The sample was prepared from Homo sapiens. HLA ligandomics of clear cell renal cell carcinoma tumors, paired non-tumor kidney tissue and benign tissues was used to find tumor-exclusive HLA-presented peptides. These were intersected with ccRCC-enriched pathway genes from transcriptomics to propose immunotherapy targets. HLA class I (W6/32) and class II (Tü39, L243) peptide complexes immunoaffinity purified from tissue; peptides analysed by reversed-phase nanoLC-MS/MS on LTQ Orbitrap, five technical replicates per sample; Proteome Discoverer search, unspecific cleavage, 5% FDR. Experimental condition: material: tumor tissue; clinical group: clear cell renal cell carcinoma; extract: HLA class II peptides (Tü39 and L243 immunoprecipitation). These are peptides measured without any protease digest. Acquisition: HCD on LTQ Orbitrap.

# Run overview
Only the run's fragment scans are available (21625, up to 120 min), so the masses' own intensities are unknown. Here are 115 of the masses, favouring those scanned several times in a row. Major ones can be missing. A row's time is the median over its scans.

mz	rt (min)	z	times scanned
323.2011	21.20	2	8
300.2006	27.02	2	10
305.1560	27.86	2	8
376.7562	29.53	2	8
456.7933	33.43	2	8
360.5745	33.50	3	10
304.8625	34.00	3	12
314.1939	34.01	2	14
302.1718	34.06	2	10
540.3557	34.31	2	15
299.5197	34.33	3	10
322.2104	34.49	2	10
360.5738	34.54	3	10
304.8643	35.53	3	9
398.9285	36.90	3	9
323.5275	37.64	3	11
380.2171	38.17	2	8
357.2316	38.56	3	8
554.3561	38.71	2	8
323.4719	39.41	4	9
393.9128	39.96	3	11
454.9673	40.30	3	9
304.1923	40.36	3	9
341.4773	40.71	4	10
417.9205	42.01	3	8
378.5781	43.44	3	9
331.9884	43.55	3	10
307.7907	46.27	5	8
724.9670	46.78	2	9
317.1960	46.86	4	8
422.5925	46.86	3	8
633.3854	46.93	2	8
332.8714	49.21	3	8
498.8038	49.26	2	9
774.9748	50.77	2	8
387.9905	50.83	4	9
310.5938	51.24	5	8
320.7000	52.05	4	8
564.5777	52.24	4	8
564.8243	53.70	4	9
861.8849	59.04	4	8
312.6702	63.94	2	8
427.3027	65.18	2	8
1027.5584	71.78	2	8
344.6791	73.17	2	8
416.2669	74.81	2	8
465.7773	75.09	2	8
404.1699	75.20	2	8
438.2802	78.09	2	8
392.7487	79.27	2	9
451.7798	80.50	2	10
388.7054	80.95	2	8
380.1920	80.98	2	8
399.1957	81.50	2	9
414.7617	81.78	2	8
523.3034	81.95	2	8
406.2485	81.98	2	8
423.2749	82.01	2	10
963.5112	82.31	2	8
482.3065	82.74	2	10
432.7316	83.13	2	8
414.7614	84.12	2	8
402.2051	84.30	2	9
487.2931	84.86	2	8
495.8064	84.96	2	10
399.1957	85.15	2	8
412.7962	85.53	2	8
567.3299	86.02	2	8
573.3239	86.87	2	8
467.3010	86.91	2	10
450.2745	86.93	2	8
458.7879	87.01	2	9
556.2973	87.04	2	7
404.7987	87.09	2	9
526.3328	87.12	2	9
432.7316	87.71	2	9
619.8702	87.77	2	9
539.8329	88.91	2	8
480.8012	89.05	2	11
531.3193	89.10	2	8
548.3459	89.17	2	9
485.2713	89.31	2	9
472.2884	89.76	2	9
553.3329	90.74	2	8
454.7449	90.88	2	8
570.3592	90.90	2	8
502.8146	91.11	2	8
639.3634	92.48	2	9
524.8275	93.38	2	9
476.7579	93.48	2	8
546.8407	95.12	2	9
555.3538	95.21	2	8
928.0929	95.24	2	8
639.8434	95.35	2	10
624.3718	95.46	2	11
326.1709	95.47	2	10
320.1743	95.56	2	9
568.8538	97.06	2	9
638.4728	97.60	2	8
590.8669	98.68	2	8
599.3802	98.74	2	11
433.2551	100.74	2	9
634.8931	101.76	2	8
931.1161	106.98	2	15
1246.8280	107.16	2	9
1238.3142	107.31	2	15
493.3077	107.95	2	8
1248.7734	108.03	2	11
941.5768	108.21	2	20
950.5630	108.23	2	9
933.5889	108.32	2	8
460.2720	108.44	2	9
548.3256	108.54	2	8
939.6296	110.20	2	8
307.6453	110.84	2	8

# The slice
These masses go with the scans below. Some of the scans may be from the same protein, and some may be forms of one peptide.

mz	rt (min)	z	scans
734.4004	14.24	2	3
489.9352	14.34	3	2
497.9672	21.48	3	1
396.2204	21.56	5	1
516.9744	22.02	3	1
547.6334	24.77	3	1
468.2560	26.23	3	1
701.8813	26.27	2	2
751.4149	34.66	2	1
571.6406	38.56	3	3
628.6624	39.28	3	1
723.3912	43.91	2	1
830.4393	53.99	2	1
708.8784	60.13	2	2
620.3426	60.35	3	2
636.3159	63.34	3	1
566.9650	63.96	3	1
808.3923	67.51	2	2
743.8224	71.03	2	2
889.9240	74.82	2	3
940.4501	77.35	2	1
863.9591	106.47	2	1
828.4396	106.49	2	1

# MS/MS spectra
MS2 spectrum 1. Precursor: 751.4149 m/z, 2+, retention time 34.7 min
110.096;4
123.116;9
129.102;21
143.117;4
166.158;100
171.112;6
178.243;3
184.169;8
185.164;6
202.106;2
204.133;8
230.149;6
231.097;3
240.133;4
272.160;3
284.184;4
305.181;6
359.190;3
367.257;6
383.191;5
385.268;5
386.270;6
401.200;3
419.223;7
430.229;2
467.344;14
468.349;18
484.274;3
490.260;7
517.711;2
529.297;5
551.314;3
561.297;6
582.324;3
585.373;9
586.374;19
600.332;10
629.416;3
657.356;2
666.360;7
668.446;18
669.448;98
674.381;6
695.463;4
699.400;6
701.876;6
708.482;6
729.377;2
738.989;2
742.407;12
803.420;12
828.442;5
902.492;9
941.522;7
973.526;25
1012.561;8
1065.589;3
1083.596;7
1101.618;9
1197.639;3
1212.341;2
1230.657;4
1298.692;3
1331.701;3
Possible peptides:
1. VATEKAVELAANTKG, 99%
Labelled peaks:
* 143.12 = a2
* 171.11 = b2
* 204.13 = y2
* 272.16 = b3
* 305.18 = y3
* 359.19 = internal TEK
* 383.19 = b4-H2O
* 401.20 = b4
* 419.22 = y4
* 430.23 = internal ATEK
* 490.26 = y5
* 529.30 = b5
* 551.31 = y11^2
* 561.30 = y6
* 582.32 = b6-H2O
* 600.33 = b6
* 657.36 = y7-NH3
* 666.36 = y13^2
* 674.38 = y7
* 699.40 = b7
* 701.88 = y14^2
* 742.41 = precursor-H2O^2
* 803.42 = y8
* 828.44 = b8
* 902.49 = y9
* 941.52 = b9
* 973.53 = y10
* 1012.56 = b10
* 1065.59 = b11-H2O
* 1083.60 = b11
* 1101.62 = y11
* 1197.64 = b12
* 1230.66 = y12
* 1298.69 = b13
* 1331.70 = y13

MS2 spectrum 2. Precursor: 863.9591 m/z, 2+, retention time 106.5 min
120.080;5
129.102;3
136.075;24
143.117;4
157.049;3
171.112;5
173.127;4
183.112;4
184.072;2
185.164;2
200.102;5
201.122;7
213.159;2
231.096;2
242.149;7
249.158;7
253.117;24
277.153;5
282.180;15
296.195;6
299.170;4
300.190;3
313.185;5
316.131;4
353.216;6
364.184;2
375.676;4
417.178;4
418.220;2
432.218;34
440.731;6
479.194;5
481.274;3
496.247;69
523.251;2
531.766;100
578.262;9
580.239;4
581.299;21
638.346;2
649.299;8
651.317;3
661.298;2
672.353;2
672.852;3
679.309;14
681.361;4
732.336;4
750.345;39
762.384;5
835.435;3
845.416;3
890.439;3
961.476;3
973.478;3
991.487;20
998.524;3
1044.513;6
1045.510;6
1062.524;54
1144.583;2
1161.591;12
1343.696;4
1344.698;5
Possible peptides:
1. TPAM(+15.99)YVAIQAVLSLYA, 99%
Labelled peaks:
* 136.08 = imm Y
* 171.11 = a2
* 242.15 = a3
* 253.12 = y2
* 282.18 = internal VLS-H2O
* 299.17 = internal QAV
* 300.19 = internal VLS
* 313.19 = internal AIQ
* 316.13 = internal PAM(+15.99)
* 364.18 = internal SLY
* 417.18 = b4
* 479.19 = internal PAM(+15.99)Y
* 578.26 = internal PAM(+15.99)YV
* 580.24 = b5
* 649.30 = internal PAM(+15.99)YVA
* 651.32 = a6
* 661.30 = b6-H2O
* 679.31 = b6
* 732.34 = b7-H2O
* 750.35 = b7
* 845.42 = b8-H2O
* 973.48 = b9-H2O
* 991.49 = b9
* 998.52 = b10-CH4SO
* 1044.51 = b10-H2O
* 1045.51 = b10-H2O+i
* 1062.52 = b10
* 1161.59 = b11
* 1343.70 = b13-H2O
* 1344.70 = b13-H2O+i

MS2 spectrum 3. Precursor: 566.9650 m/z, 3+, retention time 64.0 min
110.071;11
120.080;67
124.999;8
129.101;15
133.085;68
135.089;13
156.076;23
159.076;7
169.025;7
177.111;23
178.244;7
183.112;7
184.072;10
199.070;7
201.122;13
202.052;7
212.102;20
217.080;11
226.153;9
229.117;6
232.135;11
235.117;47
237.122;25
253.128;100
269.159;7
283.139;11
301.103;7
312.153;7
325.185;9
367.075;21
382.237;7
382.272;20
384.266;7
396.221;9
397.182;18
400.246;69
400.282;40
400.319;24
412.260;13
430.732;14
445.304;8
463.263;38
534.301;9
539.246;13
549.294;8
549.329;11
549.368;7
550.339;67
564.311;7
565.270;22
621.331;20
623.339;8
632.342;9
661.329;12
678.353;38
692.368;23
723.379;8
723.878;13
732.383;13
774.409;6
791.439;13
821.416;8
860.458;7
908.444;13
Possible peptides:
1. NPANPAILSEASAPIPH, 99%
Labelled peaks:
* 110.07 = imm H
* 156.08 = y1
* 212.10 = b2
* 232.14 = y4^2
* 235.12 = y2-H2O
* 253.13 = y2
* 283.14 = b3
* 396.22 = internal NPAI
* 397.18 = b4
* 463.26 = y4
* 534.30 = y5
* 564.31 = internal PANPAI
* 565.27 = b6
* 621.33 = y6
* 661.33 = b7-NH3
* 678.35 = b7
* 692.37 = y7
* 774.41 = b8-NH3
* 791.44 = b8
* 821.42 = y8
* 860.46 = b9-H2O
* 908.44 = y9

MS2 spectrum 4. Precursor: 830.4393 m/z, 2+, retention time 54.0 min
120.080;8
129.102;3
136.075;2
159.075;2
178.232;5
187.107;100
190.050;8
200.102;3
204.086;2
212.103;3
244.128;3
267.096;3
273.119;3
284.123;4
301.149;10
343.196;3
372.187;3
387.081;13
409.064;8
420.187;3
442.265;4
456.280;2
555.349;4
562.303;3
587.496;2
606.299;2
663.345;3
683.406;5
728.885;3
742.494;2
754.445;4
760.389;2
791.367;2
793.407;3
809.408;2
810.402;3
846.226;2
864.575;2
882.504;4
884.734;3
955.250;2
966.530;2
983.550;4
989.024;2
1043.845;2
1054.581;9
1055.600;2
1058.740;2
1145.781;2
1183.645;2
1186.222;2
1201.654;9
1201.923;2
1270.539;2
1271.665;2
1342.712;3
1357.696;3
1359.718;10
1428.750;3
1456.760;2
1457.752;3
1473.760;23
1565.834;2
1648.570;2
Possible peptides:
1. VDKVIQAQTAFSANPA, 99%
Labelled peaks:
* 120.08 = imm F
* 159.08 = internal SA
* 187.11 = y2
* 200.10 = internal QA
* 212.10 = internal NP
* 244.13 = internal DK
* 273.12 = internal SAN
* 284.12 = y3-NH3
* 301.15 = y3
* 343.20 = b3
* 372.19 = y4
* 420.19 = internal FSAN
* 442.27 = b4
* 456.28 = internal DKVI
* 555.35 = b5
* 683.41 = b6
* 754.45 = b7
* 882.50 = b8
* 966.53 = b9-NH3
* 983.55 = b9
* 1054.58 = b10
* 1055.60 = b10+i
* 1183.65 = b11-H2O
* 1201.65 = b11
* 1271.67 = b12-NH3
* 1359.72 = b13
* 1428.75 = y14-NH3
* 1473.76 = b14

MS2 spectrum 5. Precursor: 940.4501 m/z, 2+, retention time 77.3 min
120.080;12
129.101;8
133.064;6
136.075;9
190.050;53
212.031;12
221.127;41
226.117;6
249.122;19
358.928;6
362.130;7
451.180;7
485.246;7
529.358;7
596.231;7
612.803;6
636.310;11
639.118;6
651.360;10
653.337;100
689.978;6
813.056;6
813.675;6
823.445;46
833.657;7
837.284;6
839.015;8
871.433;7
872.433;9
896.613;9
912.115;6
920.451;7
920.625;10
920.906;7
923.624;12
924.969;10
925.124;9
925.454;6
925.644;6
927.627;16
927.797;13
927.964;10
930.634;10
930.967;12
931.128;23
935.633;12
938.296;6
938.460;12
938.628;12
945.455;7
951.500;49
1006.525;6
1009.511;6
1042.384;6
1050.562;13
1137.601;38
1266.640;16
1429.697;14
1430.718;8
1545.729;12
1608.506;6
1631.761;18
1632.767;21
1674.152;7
Possible peptides:
1. TFSDYESVQGLPAFRY, 99%
Labelled peaks:
* 120.08 = imm F
* 136.08 = imm Y
* 221.13 = a2
* 249.12 = b2
* 451.18 = b4
* 485.25 = y3
* 596.23 = b5-H2O
* 636.31 = y5-NH3
* 653.34 = y5
* 823.45 = y7
* 951.50 = y8
* 1050.56 = y9
* 1137.60 = y10
* 1266.64 = y11
* 1429.70 = y12
* 1430.72 = y12+i
* 1631.76 = y14
* 1632.77 = y14+i

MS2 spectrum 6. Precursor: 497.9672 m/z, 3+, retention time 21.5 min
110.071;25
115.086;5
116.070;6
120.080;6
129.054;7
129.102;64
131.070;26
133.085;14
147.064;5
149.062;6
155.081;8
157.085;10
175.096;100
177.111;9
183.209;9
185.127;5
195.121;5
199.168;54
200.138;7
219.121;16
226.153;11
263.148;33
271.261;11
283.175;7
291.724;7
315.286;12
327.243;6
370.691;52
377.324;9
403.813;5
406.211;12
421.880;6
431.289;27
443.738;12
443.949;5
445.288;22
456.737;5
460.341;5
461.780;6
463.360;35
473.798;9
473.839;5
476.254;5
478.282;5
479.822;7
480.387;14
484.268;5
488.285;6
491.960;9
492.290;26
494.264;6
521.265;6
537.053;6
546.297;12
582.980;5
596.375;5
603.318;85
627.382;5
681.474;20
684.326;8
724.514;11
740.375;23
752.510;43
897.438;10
Possible peptides:
1. KRVLIAAHGNSLRG, 90%
Labelled peaks:
* 110.07 = imm H
* 370.69 = y7^2
* 406.21 = y8^2
* 445.29 = b8^2
* 473.80 = b9^2
* 491.96 = precursor-H2O^3
* 492.29 = precursor-NH3^3
* 546.30 = y5
* 603.32 = y6
* 681.47 = b6
* 724.51 = a7
* 740.38 = y7
* 752.51 = b7

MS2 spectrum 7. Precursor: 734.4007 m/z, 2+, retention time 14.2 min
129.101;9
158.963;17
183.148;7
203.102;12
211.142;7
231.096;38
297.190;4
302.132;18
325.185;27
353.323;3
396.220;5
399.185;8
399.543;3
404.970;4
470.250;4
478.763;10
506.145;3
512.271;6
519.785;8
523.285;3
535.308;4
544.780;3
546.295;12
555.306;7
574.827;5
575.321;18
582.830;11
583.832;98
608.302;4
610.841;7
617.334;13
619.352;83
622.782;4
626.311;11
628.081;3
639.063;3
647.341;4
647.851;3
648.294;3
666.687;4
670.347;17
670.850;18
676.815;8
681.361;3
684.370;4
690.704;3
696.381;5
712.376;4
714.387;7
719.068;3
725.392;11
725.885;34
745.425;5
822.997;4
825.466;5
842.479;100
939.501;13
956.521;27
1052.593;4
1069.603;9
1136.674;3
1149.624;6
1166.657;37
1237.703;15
Possible peptides:
1. TEAPLNPKANREK, 99%
Labelled peaks:
* 129.10 = y1-H2O
* 183.15 = internal PL-CO
* 203.10 = a2
* 211.14 = internal PL
* 231.10 = b2
* 297.19 = internal PKA
* 302.13 = b3
* 325.19 = internal PLN
* 396.22 = internal APLN
* 399.19 = b4
* 470.25 = y8-NH3^2
* 478.76 = y8^2
* 512.27 = b5
* 535.31 = y9^2
* 546.30 = y4
* 574.83 = y10-H2O^2
* 575.32 = y10-NH3^2
* 583.83 = y10^2
* 608.30 = b6-H2O
* 610.84 = y11-NH3^2
* 617.33 = y5
* 619.35 = y11^2
* 626.31 = b6
* 696.38 = internal PKANRE
* 725.39 = precursor-H2O^2
* 725.89 = precursor-NH3^2
* 745.43 = y6
* 842.48 = y7
* 939.50 = y8-NH3
* 956.52 = y8
* 1069.60 = y9
* 1149.62 = y10-NH3
* 1166.66 = y10
* 1237.70 = y11

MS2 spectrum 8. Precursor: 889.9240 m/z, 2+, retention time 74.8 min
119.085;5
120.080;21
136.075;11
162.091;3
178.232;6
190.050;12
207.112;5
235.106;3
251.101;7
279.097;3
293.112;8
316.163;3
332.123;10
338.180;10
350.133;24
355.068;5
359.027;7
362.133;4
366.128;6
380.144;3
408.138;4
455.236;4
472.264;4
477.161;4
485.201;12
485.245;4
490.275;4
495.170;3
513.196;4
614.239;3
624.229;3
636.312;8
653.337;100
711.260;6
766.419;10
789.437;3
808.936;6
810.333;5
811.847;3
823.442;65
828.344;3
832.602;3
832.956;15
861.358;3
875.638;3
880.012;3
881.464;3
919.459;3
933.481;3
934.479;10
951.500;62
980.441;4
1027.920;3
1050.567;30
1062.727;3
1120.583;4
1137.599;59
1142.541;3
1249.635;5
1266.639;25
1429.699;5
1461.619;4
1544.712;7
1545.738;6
Compared with scan 5, the neutral mass is about 101.05 Da lighter. Shared peaks include that scan's y3, y5, y7, y8, y9, y10, y11 and y12. Shifted by that mass: scan 5's b4 to 350.13 (b3 here).
Possible peptides:
1. FSDYESVQGLPAFRY, 99%
Labelled peaks:
* 120.08 = imm F
* 136.08 = imm Y
* 207.11 = a2
* 235.11 = b2
* 251.10 = internal DY-CO
* 279.10 = internal DY
* 293.11 = internal YE
* 316.16 = internal PAF
* 332.12 = b3-H2O
* 338.18 = y2
* 350.13 = b3
* 362.13 = internal YES-H2O
* 366.13 = internal SDY
* 380.14 = internal YES
* 408.14 = internal DYE
* 472.26 = internal PAFR
* 485.20 = a4
* 485.25 = y3
* 495.17 = internal SDYE
* 513.20 = b4
* 624.23 = b5-H2O
* 636.31 = y5-NH3
* 653.34 = y5
* 711.26 = b6-H2O
* 766.42 = y6
* 810.33 = b7-H2O
* 823.44 = y7
* 934.48 = y8-NH3
* 951.50 = y8
* 1050.57 = y9
* 1137.60 = y10
* 1266.64 = y11
* 1429.70 = y12

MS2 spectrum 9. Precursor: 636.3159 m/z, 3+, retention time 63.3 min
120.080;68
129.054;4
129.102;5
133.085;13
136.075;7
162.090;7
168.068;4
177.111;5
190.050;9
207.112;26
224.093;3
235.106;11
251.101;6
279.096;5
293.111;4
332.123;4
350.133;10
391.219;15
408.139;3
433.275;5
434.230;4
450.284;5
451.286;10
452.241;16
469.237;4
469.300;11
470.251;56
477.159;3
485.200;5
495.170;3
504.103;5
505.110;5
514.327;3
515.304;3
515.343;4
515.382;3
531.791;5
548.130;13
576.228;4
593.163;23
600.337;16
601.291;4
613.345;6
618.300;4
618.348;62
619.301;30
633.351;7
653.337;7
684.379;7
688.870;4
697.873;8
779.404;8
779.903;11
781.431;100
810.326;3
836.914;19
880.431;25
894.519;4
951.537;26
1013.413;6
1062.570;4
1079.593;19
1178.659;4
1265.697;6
Relative to scan 8, the neutral mass is about 128.09 Da heavier. The peaks in common include scan 8's b2 and b3. Moved by the same mass: that scan's y3 to 613.35 (y4 here), y5 to 781.43 (y6 here), y6 to 894.52 (y7 here), y7 to 951.54 (y8 here), y8 to 1079.59 (y9 here).
Possible peptides:
1. FSDYESVQGLPAFRYK, 99%
Labelled peaks:
* 120.08 = imm F
* 129.10 = y1-H2O
* 136.08 = imm Y
* 207.11 = a2
* 235.11 = b2
* 251.10 = internal DY-CO
* 279.10 = internal DY
* 293.11 = internal YE
* 332.12 = b3-H2O
* 350.13 = b3
* 391.22 = y6^2
* 408.14 = internal DYE
* 495.17 = internal SDYE
* 531.79 = y9-NH3^2
* 613.35 = y4
* 633.35 = y11^2
* 684.38 = y5
* 688.87 = y12-H2O^2
* 697.87 = y12^2
* 779.40 = y13^2
* 779.90 = y13^2+i
* 781.43 = y6
* 810.33 = b7-H2O
* 836.91 = y14^2
* 880.43 = y15^2
* 894.52 = y7
* 951.54 = y8
* 1013.41 = b9
* 1062.57 = y9-NH3
* 1079.59 = y9
* 1178.66 = y10
* 1265.70 = y11

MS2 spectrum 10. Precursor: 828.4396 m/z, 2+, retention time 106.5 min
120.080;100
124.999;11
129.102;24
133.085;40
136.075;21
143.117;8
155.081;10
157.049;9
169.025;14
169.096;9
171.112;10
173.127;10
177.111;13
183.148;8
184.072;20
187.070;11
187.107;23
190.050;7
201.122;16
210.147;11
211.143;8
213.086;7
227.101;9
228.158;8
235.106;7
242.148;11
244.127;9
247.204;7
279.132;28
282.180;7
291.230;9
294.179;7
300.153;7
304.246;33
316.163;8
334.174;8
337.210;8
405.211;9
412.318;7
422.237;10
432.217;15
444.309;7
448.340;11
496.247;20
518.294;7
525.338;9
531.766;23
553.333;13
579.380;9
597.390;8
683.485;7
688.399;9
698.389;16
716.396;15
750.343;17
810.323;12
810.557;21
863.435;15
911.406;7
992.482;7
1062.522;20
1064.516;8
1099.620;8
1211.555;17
Possible peptides:
1. TPAM(+15.99)YVAIQAVLSLY, 60%
Labelled peaks:
* 136.08 = imm Y
* 171.11 = a2
* 242.15 = a3
* 750.34 = b7
* 863.44 = b8
* 1062.52 = b10

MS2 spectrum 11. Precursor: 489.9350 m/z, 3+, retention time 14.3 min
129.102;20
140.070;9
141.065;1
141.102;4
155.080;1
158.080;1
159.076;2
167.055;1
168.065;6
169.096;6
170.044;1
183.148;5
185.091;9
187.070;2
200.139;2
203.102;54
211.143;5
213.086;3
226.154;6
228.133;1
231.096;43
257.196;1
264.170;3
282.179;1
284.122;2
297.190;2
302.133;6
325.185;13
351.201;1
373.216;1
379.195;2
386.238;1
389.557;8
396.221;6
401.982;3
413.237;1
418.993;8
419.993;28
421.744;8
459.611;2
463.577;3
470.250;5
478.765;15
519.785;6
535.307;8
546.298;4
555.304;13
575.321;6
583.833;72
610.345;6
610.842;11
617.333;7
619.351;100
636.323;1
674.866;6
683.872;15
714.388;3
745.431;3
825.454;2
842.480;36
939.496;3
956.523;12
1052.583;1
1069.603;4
Same neutral mass as scan 7, at another charge and at about the same time. Shared peaks include that scan's y6, y7, y8, y8^2, y9, y9^2, y10^2 and y11^2.
Possible peptides:
1. TEAPLNPKANREK, 99%
Labelled peaks:
* 129.10 = y1-H2O
* 141.10 = internal AP-CO
* 169.10 = internal AP
* 183.15 = internal PL-CO
* 200.14 = internal KA
* 203.10 = a2
* 211.14 = internal PL
* 213.09 = b2-H2O
* 226.15 = internal PK
* 228.13 = internal LN
* 231.10 = b2
* 282.18 = internal APL
* 284.12 = b3-H2O
* 297.19 = internal PKA
* 302.13 = b3
* 325.19 = internal PLN
* 373.22 = y6^2
* 389.56 = y10^3
* 396.22 = internal APLN
* 413.24 = y11^3
* 421.74 = y7^2
* 470.25 = y8-NH3^2
* 478.77 = y8^2
* 535.31 = y9^2
* 546.30 = y4
* 575.32 = y10-NH3^2
* 583.83 = y10^2
* 610.35 = y11-H2O^2
* 610.84 = y11-NH3^2
* 617.33 = y5
* 619.35 = y11^2
* 674.87 = y12-H2O^2
* 683.87 = y12^2
* 745.43 = y6
* 825.45 = y7-NH3
* 842.48 = y7
* 939.50 = y8-NH3
* 956.52 = y8
* 1052.58 = y9-NH3
* 1069.60 = y9

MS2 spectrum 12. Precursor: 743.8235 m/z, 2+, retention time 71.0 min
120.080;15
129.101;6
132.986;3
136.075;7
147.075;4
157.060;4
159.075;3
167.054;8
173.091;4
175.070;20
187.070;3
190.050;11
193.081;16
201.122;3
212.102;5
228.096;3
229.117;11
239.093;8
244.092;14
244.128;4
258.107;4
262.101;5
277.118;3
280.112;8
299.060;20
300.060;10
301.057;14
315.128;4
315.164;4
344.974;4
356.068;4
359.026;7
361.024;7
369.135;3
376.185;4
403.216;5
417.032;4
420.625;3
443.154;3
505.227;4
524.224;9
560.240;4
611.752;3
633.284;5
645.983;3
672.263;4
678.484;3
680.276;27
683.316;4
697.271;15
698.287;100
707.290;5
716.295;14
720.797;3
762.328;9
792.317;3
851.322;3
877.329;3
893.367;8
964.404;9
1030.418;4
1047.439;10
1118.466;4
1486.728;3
Possible peptides:
1. LDFEQEMATAASSS, 99%
Labelled peaks:
* 120.08 = imm F
* 175.07 = y2-H2O
* 193.08 = y2
* 201.12 = a2
* 229.12 = b2
* 244.13 = internal ATA
* 262.10 = y3-H2O
* 280.11 = y3
* 315.16 = internal ATAA
* 376.19 = b3
* 505.23 = b4
* 633.28 = b5
* 762.33 = b6
* 893.37 = b7
* 964.40 = b8
* 1047.44 = b9-H2O

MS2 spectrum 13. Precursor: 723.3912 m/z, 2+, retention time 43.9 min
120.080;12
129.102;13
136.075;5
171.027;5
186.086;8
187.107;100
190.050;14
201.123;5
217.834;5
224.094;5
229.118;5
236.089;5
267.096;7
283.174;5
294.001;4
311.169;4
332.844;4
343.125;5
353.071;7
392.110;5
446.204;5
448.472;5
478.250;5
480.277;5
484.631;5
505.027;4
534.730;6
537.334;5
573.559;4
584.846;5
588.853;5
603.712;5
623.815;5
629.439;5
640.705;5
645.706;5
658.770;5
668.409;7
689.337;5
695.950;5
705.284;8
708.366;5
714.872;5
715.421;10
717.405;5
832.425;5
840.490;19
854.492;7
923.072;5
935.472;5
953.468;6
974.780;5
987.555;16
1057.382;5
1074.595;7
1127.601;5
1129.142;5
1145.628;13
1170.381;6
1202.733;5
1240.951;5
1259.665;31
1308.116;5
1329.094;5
Compared with scan 4, the neutral mass is about 214.10 Da lighter. Recurring here: scan 4's y2. Moved by the same mass: scan 4's b8 to 668.41 (b6 here), b10 to 840.49 (b8 here), b11 to 987.56 (b9 here), b13 to 1145.63 (b11 here), b14 to 1259.67 (b12 here).
Possible peptides:
1. KVIQAQTAFSANPA, 90%
Labelled peaks:
* 120.08 = imm F
* 186.09 = internal AN
* 187.11 = y2
* 668.41 = b6
* 714.87 = precursor-NH3^2
* 840.49 = b8
* 987.56 = b9
* 1074.60 = b10
* 1127.60 = b11-H2O
* 1145.63 = b11
* 1259.67 = b12

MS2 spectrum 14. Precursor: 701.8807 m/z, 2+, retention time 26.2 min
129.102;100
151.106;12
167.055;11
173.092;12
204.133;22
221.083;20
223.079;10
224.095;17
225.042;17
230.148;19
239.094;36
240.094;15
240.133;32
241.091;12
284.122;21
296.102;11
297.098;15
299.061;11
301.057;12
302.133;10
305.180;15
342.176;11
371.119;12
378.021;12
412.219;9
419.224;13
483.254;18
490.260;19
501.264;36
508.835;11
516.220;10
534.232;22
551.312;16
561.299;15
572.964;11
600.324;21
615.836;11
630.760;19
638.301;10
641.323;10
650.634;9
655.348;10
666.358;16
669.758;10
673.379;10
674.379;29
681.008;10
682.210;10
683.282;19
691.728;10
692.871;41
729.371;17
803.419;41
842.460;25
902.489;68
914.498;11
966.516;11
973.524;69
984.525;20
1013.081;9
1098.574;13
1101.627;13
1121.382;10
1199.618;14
Compared with scan 1, this peptide measures about 99.07 Da lighter. Shared peaks include that scan's y6, y7, y8, y9, y10, y11, y11^2 and y13^2. Moved by the same mass: scan 1's b3 to 173.09 (b2 here), b4 to 302.13 (b3 here), b6 to 501.26 (b5 here), b7 to 600.32 (b6 here), b8 to 729.37 (b7 here).
Possible peptides:
1. ATEKAVELAANTKG, 99%
Labelled peaks:
* 173.09 = b2
* 204.13 = y2
* 230.15 = internal TK
* 284.12 = b3-H2O
* 302.13 = b3
* 305.18 = y3
* 412.22 = b4-H2O
* 419.22 = y4
* 483.25 = b5-H2O
* 490.26 = y5
* 501.26 = b5
* 551.31 = y11^2
* 561.30 = y6
* 600.32 = b6
* 615.84 = y12^2
* 655.35 = b13-H2O^2
* 666.36 = y13^2
* 674.38 = y7
* 692.87 = precursor-H2O^2
* 729.37 = b7
* 803.42 = y8
* 842.46 = b8
* 902.49 = y9
* 966.52 = b10-H2O
* 973.52 = y10
* 984.53 = b10
* 1098.57 = b11
* 1101.63 = y11
* 1199.62 = b12

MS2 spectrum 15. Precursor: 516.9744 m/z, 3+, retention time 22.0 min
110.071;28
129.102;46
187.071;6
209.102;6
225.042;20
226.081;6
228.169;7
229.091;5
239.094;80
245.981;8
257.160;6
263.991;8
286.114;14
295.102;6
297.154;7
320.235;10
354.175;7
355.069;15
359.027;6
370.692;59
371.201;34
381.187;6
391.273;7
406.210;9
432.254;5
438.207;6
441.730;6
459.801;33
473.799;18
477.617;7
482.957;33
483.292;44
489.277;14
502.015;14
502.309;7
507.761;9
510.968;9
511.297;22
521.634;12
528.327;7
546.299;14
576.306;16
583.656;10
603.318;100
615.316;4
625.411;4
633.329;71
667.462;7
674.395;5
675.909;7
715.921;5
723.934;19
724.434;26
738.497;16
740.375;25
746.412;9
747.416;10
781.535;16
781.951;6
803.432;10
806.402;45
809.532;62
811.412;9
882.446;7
Relative to scan 6, this peptide measures about 57.02 Da heavier. Shared peaks include that scan's y5, y6, y7, y7^2 and y8^2. Shifted by that mass, divided by the ion's charge: scan 6's b6 to 738.50 (b7 here), b7 to 809.53 (b8 here), b8^2 to 473.80 (b9^2 here), b9^2 to 502.31 (b10^2 here).
Possible peptides:
1. GKRVLIAAHGNSLRG, 90%
Labelled peaks:
* 110.07 = imm H
* 370.69 = y7^2
* 406.21 = y8^2
* 432.25 = y4
* 441.73 = y9^2
* 473.80 = b9^2
* 502.31 = b10^2
* 510.97 = precursor-H2O^3
* 511.30 = precursor-NH3^3
* 546.30 = y5
* 603.32 = y6
* 667.46 = b6
* 738.50 = b7
* 740.38 = y7
* 781.54 = a8
* 809.53 = b8
* 811.41 = y8
* 882.45 = y9

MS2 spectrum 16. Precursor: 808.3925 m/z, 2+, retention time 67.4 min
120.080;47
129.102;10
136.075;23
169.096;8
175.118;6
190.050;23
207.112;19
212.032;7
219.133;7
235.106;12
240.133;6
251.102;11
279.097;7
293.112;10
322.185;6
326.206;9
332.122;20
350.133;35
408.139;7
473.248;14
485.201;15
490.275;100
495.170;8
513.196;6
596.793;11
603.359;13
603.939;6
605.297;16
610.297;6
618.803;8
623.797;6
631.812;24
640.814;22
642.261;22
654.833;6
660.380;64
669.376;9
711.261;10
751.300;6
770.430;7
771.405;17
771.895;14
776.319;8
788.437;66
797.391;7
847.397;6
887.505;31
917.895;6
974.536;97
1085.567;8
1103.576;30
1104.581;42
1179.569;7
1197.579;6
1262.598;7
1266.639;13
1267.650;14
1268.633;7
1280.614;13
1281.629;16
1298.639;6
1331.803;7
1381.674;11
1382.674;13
Against scan 8, this peptide measures about 163.06 Da lighter. Recurring here: scan 8's b2, b3 and b4. Moved by the same mass: scan 8's y2 to 175.12 (y1 here), y3 to 322.19 (y2 here), y5 to 490.28 (y4 here), y6 to 603.36 (y5 here), y7 to 660.38 (y6 here).
Possible peptides:
1. FSDYESVQGLPAFR, 99%
Labelled peaks:
* 120.08 = imm F
* 136.08 = imm Y
* 169.10 = internal PA
* 175.12 = y1
* 207.11 = a2
* 235.11 = b2
* 251.10 = internal DY-CO
* 279.10 = internal DY
* 293.11 = internal YE
* 322.19 = y2
* 332.12 = b3-H2O
* 350.13 = b3
* 408.14 = internal DYE
* 473.25 = y4-NH3
* 485.20 = a4
* 490.28 = y4
* 495.17 = internal SDYE
* 513.20 = b4
* 603.36 = y5
* 660.38 = y6
* 711.26 = b6-H2O
* 771.41 = y7-NH3
* 788.44 = y7
* 887.51 = y8
* 974.54 = y9
* 1085.57 = y10-H2O
* 1103.58 = y10
* 1104.58 = y10+i
* 1266.64 = y11
* 1267.65 = y11+i
* 1268.63 = y11+2i
* 1381.67 = y12
* 1382.67 = y12+i

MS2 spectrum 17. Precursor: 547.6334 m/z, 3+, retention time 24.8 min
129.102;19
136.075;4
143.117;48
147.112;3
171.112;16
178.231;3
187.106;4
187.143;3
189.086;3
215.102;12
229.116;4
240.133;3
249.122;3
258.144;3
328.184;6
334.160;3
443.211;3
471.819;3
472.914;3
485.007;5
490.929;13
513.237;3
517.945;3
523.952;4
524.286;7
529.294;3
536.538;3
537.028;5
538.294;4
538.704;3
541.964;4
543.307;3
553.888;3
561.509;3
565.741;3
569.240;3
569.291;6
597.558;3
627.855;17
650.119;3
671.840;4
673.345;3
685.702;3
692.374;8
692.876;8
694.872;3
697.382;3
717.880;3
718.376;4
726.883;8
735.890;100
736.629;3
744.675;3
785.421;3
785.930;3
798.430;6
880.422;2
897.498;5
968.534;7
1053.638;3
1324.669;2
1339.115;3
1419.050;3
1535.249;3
Possible peptides:
1. AVSEGTKAVTKYTSAK, 99%
Labelled peaks:
* 129.10 = y1-H2O
* 136.08 = imm Y
* 143.12 = a2
* 147.11 = y1
* 171.11 = b2
* 187.11 = internal VS
* 189.09 = internal TS
* 240.13 = b3-H2O
* 258.14 = b3
* 490.93 = y14^3
* 523.95 = y15^3
* 524.29 = y15^3+i
* 569.29 = y5
* 627.86 = y12^2
* 673.35 = b7
* 692.37 = y13^2
* 692.88 = y13^2+i
* 697.38 = y6
* 726.88 = y14-H2O^2
* 735.89 = y14^2
* 785.42 = y15^2
* 785.93 = y15^2+i
* 798.43 = y7
* 897.50 = y8
* 968.53 = y9

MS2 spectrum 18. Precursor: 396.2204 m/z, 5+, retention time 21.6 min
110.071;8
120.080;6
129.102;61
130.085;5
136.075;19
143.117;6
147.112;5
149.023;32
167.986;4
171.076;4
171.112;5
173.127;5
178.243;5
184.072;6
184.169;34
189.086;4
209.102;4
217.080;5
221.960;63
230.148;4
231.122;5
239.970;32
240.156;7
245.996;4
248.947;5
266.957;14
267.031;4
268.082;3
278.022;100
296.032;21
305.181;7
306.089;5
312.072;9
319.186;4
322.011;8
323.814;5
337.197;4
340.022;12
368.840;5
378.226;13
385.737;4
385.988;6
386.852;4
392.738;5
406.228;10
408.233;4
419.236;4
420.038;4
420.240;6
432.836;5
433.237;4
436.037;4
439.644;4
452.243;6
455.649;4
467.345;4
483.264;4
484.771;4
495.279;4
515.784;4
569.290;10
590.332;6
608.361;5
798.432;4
Against scan 17, this peptide measures about 336.19 Da heavier. Shared peaks include scan 17's y1, y5 and y7.
Possible peptides:
1. AKHAVSEGTKAVTKYTSAK, 90%
Labelled peaks:
* 110.07 = imm H
* 129.10 = y1-H2O
* 130.09 = y1-NH3
* 136.08 = imm Y
* 147.11 = y1
* 305.18 = y3
* 319.19 = b3-H2O
* 337.20 = b3
* 406.23 = y4
* 408.23 = b4
* 484.77 = y9^2
* 569.29 = y5
* 798.43 = y7

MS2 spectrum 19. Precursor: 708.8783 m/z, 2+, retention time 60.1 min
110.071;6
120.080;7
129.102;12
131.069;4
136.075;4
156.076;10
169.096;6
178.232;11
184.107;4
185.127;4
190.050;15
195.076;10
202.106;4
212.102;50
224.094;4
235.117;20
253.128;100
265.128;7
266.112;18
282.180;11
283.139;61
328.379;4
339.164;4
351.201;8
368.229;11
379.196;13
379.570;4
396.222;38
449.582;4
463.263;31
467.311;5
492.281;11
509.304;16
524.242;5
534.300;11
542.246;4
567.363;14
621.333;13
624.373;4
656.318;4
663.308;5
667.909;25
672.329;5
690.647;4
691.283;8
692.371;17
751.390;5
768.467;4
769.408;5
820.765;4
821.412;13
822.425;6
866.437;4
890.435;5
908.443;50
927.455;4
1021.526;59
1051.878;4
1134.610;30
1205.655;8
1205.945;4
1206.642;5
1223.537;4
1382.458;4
Compared with scan 3, the neutral mass is about 282.13 Da lighter. Recurring here: that scan's y1, y2, y4, y5, y6, y7, y8 and y9. Moved by the same mass: scan 3's b7 to 396.22 (b4 here), b8 to 509.30 (b5 here).
Possible peptides:
1. NPAILSEASAPIPH, 99%
Labelled peaks:
* 110.07 = imm H
* 156.08 = y1
* 169.10 = internal PA
* 184.11 = a2
* 185.13 = internal AI
* 195.08 = b2-NH3
* 212.10 = b2
* 235.12 = y2-H2O
* 253.13 = y2
* 265.13 = b3-H2O
* 266.11 = b3-NH3
* 282.18 = internal PAI
* 283.14 = b3
* 368.23 = a4
* 379.20 = b4-NH3
* 396.22 = b4
* 463.26 = y4
* 492.28 = b5-NH3
* 509.30 = b5
* 534.30 = y5
* 621.33 = y6
* 692.37 = y7
* 821.41 = y8
* 822.43 = y8+i
* 890.44 = y9-H2O
* 908.44 = y9
* 1021.53 = y10
* 1134.61 = y11
* 1205.66 = y12
* 1206.64 = y12+i

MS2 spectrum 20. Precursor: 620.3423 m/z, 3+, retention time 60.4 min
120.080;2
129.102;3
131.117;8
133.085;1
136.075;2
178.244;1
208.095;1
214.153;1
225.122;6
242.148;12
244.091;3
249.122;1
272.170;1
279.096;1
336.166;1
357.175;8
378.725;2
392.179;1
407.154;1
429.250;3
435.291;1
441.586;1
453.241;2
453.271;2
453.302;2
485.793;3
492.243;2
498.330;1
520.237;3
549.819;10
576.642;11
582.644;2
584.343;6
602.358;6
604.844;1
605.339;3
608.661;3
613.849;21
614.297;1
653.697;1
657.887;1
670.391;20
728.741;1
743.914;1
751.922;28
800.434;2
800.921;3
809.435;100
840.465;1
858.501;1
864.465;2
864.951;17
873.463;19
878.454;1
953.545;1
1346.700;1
Possible peptides:
1. IQDYLQQLTGARTVPR, 99%
Labelled peaks:
* 136.08 = imm Y
* 214.15 = a2
* 225.12 = b2-NH3
* 242.15 = b2
* 244.09 = internal QD
* 272.17 = y2
* 279.10 = internal DY
* 357.18 = b3
* 378.73 = y7^2
* 392.18 = internal DYL
* 407.15 = internal QDY
* 429.25 = y8^2
* 485.79 = y9^2
* 492.24 = a4
* 520.24 = b4
* 549.82 = y10^2
* 582.64 = y15^3
* 604.84 = y11-H2O^2
* 605.34 = y11-NH3^2
* 613.85 = y11^2
* 670.39 = y12^2
* 751.92 = y13^2
* 800.43 = y14-H2O^2
* 800.92 = y14-NH3^2
* 809.44 = y14^2
* 840.47 = y8-NH3
* 864.47 = y15-H2O^2
* 864.95 = y15-NH3^2
* 873.46 = y15^2
* 953.55 = y9-NH3

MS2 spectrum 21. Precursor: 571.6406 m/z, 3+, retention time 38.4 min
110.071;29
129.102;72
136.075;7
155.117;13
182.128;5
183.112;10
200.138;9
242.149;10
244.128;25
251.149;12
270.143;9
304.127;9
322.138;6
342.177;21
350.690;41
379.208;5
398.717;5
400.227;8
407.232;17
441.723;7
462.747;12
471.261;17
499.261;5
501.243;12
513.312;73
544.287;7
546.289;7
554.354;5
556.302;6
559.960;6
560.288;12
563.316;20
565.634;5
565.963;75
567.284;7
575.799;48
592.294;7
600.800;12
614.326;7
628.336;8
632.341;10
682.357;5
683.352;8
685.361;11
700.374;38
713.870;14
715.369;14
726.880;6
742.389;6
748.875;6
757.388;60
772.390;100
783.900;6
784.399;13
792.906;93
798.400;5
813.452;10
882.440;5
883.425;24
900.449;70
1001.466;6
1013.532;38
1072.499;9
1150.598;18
Possible peptides:
1. KASYIHLQGSDLRPQ, 99%
Labelled peaks:
* 110.07 = imm H
* 136.08 = imm Y
* 182.13 = b2-H2O
* 183.11 = b2-NH3
* 200.14 = b2
* 242.15 = internal LQ
* 244.13 = y2
* 251.15 = internal IH
* 270.14 = b3-NH3
* 304.13 = internal ASY-H2O
* 322.14 = internal ASY
* 342.18 = b6-NH3^2
* 350.69 = b6^2
* 379.21 = internal HLQ
* 398.72 = b7-NH3^2
* 400.23 = y3
* 407.23 = b7^2
* 441.72 = y8-H2O^2
* 462.75 = b8-NH3^2
* 471.26 = b8^2
* 501.24 = internal SYIH
* 513.31 = y4
* 546.29 = b5-NH3
* 563.32 = b5
* 565.63 = precursor-H2O^3
* 565.96 = precursor-NH3^3
* 567.28 = y10-NH3^2
* 575.80 = y10^2
* 600.80 = b11^2
* 628.34 = y5
* 632.34 = y11^2
* 682.36 = b6-H2O
* 683.35 = b6-NH3
* 700.37 = b6
* 713.87 = y12^2
* 715.37 = y6
* 726.88 = b13-NH3^2
* 748.88 = y13-NH3^2
* 757.39 = y13^2
* 772.39 = y7
* 784.40 = y14-NH3^2
* 792.91 = y14^2
* 813.45 = b7
* 882.44 = y8-H2O
* 883.43 = y8-NH3
* 900.45 = y8
* 1013.53 = y9
* 1150.60 = y10

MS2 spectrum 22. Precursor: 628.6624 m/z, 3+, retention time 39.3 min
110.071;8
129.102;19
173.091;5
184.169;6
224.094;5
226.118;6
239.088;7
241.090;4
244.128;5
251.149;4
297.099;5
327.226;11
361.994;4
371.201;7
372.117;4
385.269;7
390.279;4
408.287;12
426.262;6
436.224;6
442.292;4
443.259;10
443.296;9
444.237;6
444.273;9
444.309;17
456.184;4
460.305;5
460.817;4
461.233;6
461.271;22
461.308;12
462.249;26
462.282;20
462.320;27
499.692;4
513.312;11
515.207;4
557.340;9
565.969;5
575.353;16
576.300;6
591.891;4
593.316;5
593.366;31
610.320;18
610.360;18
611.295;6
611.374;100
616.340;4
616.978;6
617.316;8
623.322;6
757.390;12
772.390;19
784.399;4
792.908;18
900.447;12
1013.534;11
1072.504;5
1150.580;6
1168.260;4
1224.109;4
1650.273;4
Against scan 21, the neutral mass is about 171.07 Da heavier. Recurring here: that scan's y2, y4, y7, y8, y9, y10, y13^2 and y14^2. Shifted by that mass, divided by the ion's charge: that scan's b2 to 371.20 (b4 here), b6^2 to 436.22 (b8^2 here).
Possible peptides:
1. GNKASYIHLQGSDLRPQ, 99%
Labelled peaks:
* 110.07 = imm H
* 226.12 = y2-H2O
* 244.13 = y2
* 371.20 = b4
* 436.22 = b8^2
* 513.31 = y4
* 576.30 = b11-H2O^2
* 757.39 = y13^2
* 772.39 = y7
* 784.40 = y14-NH3^2
* 792.91 = y14^2
* 900.45 = y8
* 1013.53 = y9
* 1150.58 = y10

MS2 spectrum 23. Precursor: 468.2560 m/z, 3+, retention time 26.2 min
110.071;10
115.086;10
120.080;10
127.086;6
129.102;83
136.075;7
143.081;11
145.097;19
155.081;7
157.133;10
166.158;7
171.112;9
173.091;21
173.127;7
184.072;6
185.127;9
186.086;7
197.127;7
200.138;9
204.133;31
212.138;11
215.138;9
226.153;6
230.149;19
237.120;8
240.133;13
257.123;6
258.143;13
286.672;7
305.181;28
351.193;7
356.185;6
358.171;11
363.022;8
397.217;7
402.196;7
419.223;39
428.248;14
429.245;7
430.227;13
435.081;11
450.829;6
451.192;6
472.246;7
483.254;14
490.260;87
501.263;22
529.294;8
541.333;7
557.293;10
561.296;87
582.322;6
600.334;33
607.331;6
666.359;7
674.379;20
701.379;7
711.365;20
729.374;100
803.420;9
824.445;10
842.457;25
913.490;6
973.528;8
Same neutral mass as scan 14, in a different charge state and at about the same time. Recurring here: that scan's y3, y4, y5, y6, y7, y8, y10 and y13^2.
Possible peptides:
1. ATEKAVELAANTKG, 99%
Labelled peaks:
* 115.09 = internal AA-CO
* 143.08 = internal AA
* 145.10 = a2
* 155.08 = b2-H2O
* 157.13 = internal LA-CO
* 171.11 = internal AV
* 173.09 = b2
* 185.13 = internal LA
* 186.09 = internal AN
* 200.14 = internal KA
* 204.13 = y2
* 212.14 = internal TK-H2O
* 230.15 = internal TK
* 237.12 = y5-NH3^2
* 240.13 = internal EK-H2O
* 257.12 = internal AAN
* 258.14 = internal EK
* 305.18 = y3
* 356.19 = b7-H2O^2
* 358.17 = internal AANT
* 402.20 = y4-NH3
* 419.22 = y4
* 428.25 = internal EKAV
* 429.25 = internal EKAV+i
* 430.23 = b4
* 472.25 = y5-H2O
* 483.25 = b5-H2O
* 490.26 = y5
* 501.26 = b5
* 561.30 = y6
* 582.32 = b6-H2O
* 600.33 = b6
* 666.36 = y13^2
* 674.38 = y7
* 701.38 = a7
* 711.37 = b7-H2O
* 729.37 = b7
* 803.42 = y8
* 824.45 = b8-H2O
* 842.46 = b8
* 913.49 = b9
* 973.53 = y10

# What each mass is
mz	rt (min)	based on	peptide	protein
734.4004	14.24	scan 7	TEAPLNPKANREK	ACTB (or a close relative)
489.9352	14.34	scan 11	TEAPLNPKANREK	ACTB (or a close relative)
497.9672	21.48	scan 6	KRVLIAAHGNSLRG	PGAM2 (or a close relative)
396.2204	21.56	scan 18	AKHAVSEGTKAVTKYTSAK	H2BC11 (or a close relative)
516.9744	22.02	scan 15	GKRVLIAAHGNSLRG	PGAM2 (or a close relative)
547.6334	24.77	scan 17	AVSEGTKAVTKYTSAK	H2BC11 (or a close relative)
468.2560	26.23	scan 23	ATEKAVELAANTKG	TKT
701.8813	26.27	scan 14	ATEKAVELAANTKG	TKT
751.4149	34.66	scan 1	VATEKAVELAANTKG	TKT
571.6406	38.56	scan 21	KASYIHLQGSDLRPQ	PPP5C
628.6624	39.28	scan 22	GNKASYIHLQGSDLRPQ	PPP5C
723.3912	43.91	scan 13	KVIQAQTAFSANPA	SDCBP
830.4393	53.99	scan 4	VDKVIQAQTAFSANPA	SDCBP
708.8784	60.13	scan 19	NPAILSEASAPIPH	SDCBP
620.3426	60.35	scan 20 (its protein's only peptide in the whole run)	IQDYLQQLTGARTVPR	GLRX (rests on one peptide)
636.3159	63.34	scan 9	FSDYESVQGLPAFRYK	SCARB2
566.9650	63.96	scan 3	NPANPAILSEASAPIPH	SDCBP
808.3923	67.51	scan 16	FSDYESVQGLPAFR	SCARB2
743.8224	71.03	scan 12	LDFEQEMATAASSS	ACTB (or a close relative)
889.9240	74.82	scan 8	FSDYESVQGLPAFRY	SCARB2
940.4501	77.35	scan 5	TFSDYESVQGLPAFRY	SCARB2
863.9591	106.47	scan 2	TPAM(+15.99)YVAIQAVLSLYA	ACTB (or a close relative)
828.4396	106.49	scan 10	TPAM(+15.99)YVAIQAVLSLY (uncertain)	ACTB (or a close relative), if the peptide is right

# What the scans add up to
- Scans 1, 14 and 23: 2 peptides of Transketolase (TKT, P29401). These scans cover residues 452-466 of its 623 residues.
- Scans 2, 7, 11 and 12: 3 peptides of Actin, cytoplasmic 1 (ACTB, P60709). These scans cover residues 106-118, 129-144 and 221-234 of its 375 residues. Each could also come from a close relative. Scan 10 may belong here too.
- Scans 3, 4, 13 and 19: 4 peptides of Syntenin-1 (SDCBP, O00560). These scans cover residues 12-41 of its 298 residues.
- Scans 5, 8, 9 and 16: 4 peptides of Lysosome membrane protein 2 (SCARB2, Q14108). These scans cover residues 280-296 of its 478 residues.
- Scans 6 and 15: 2 peptides of Phosphoglycerate mutase 2 (PGAM2, P15259). These scans cover residues 178-192 of its 253 residues. Each could also come from a close relative.
- Scans 17 and 18: 2 peptides of Histone H2B type 1-J (H2BC11, P06899). These scans cover residues 108-126 of its 126 residues. Each could also come from a close relative.
- Scans 21 and 22: 2 peptides of Serine/threonine-protein phosphatase 5 (PPP5C, P53041). These scans cover residues 456-472 of its 499 residues.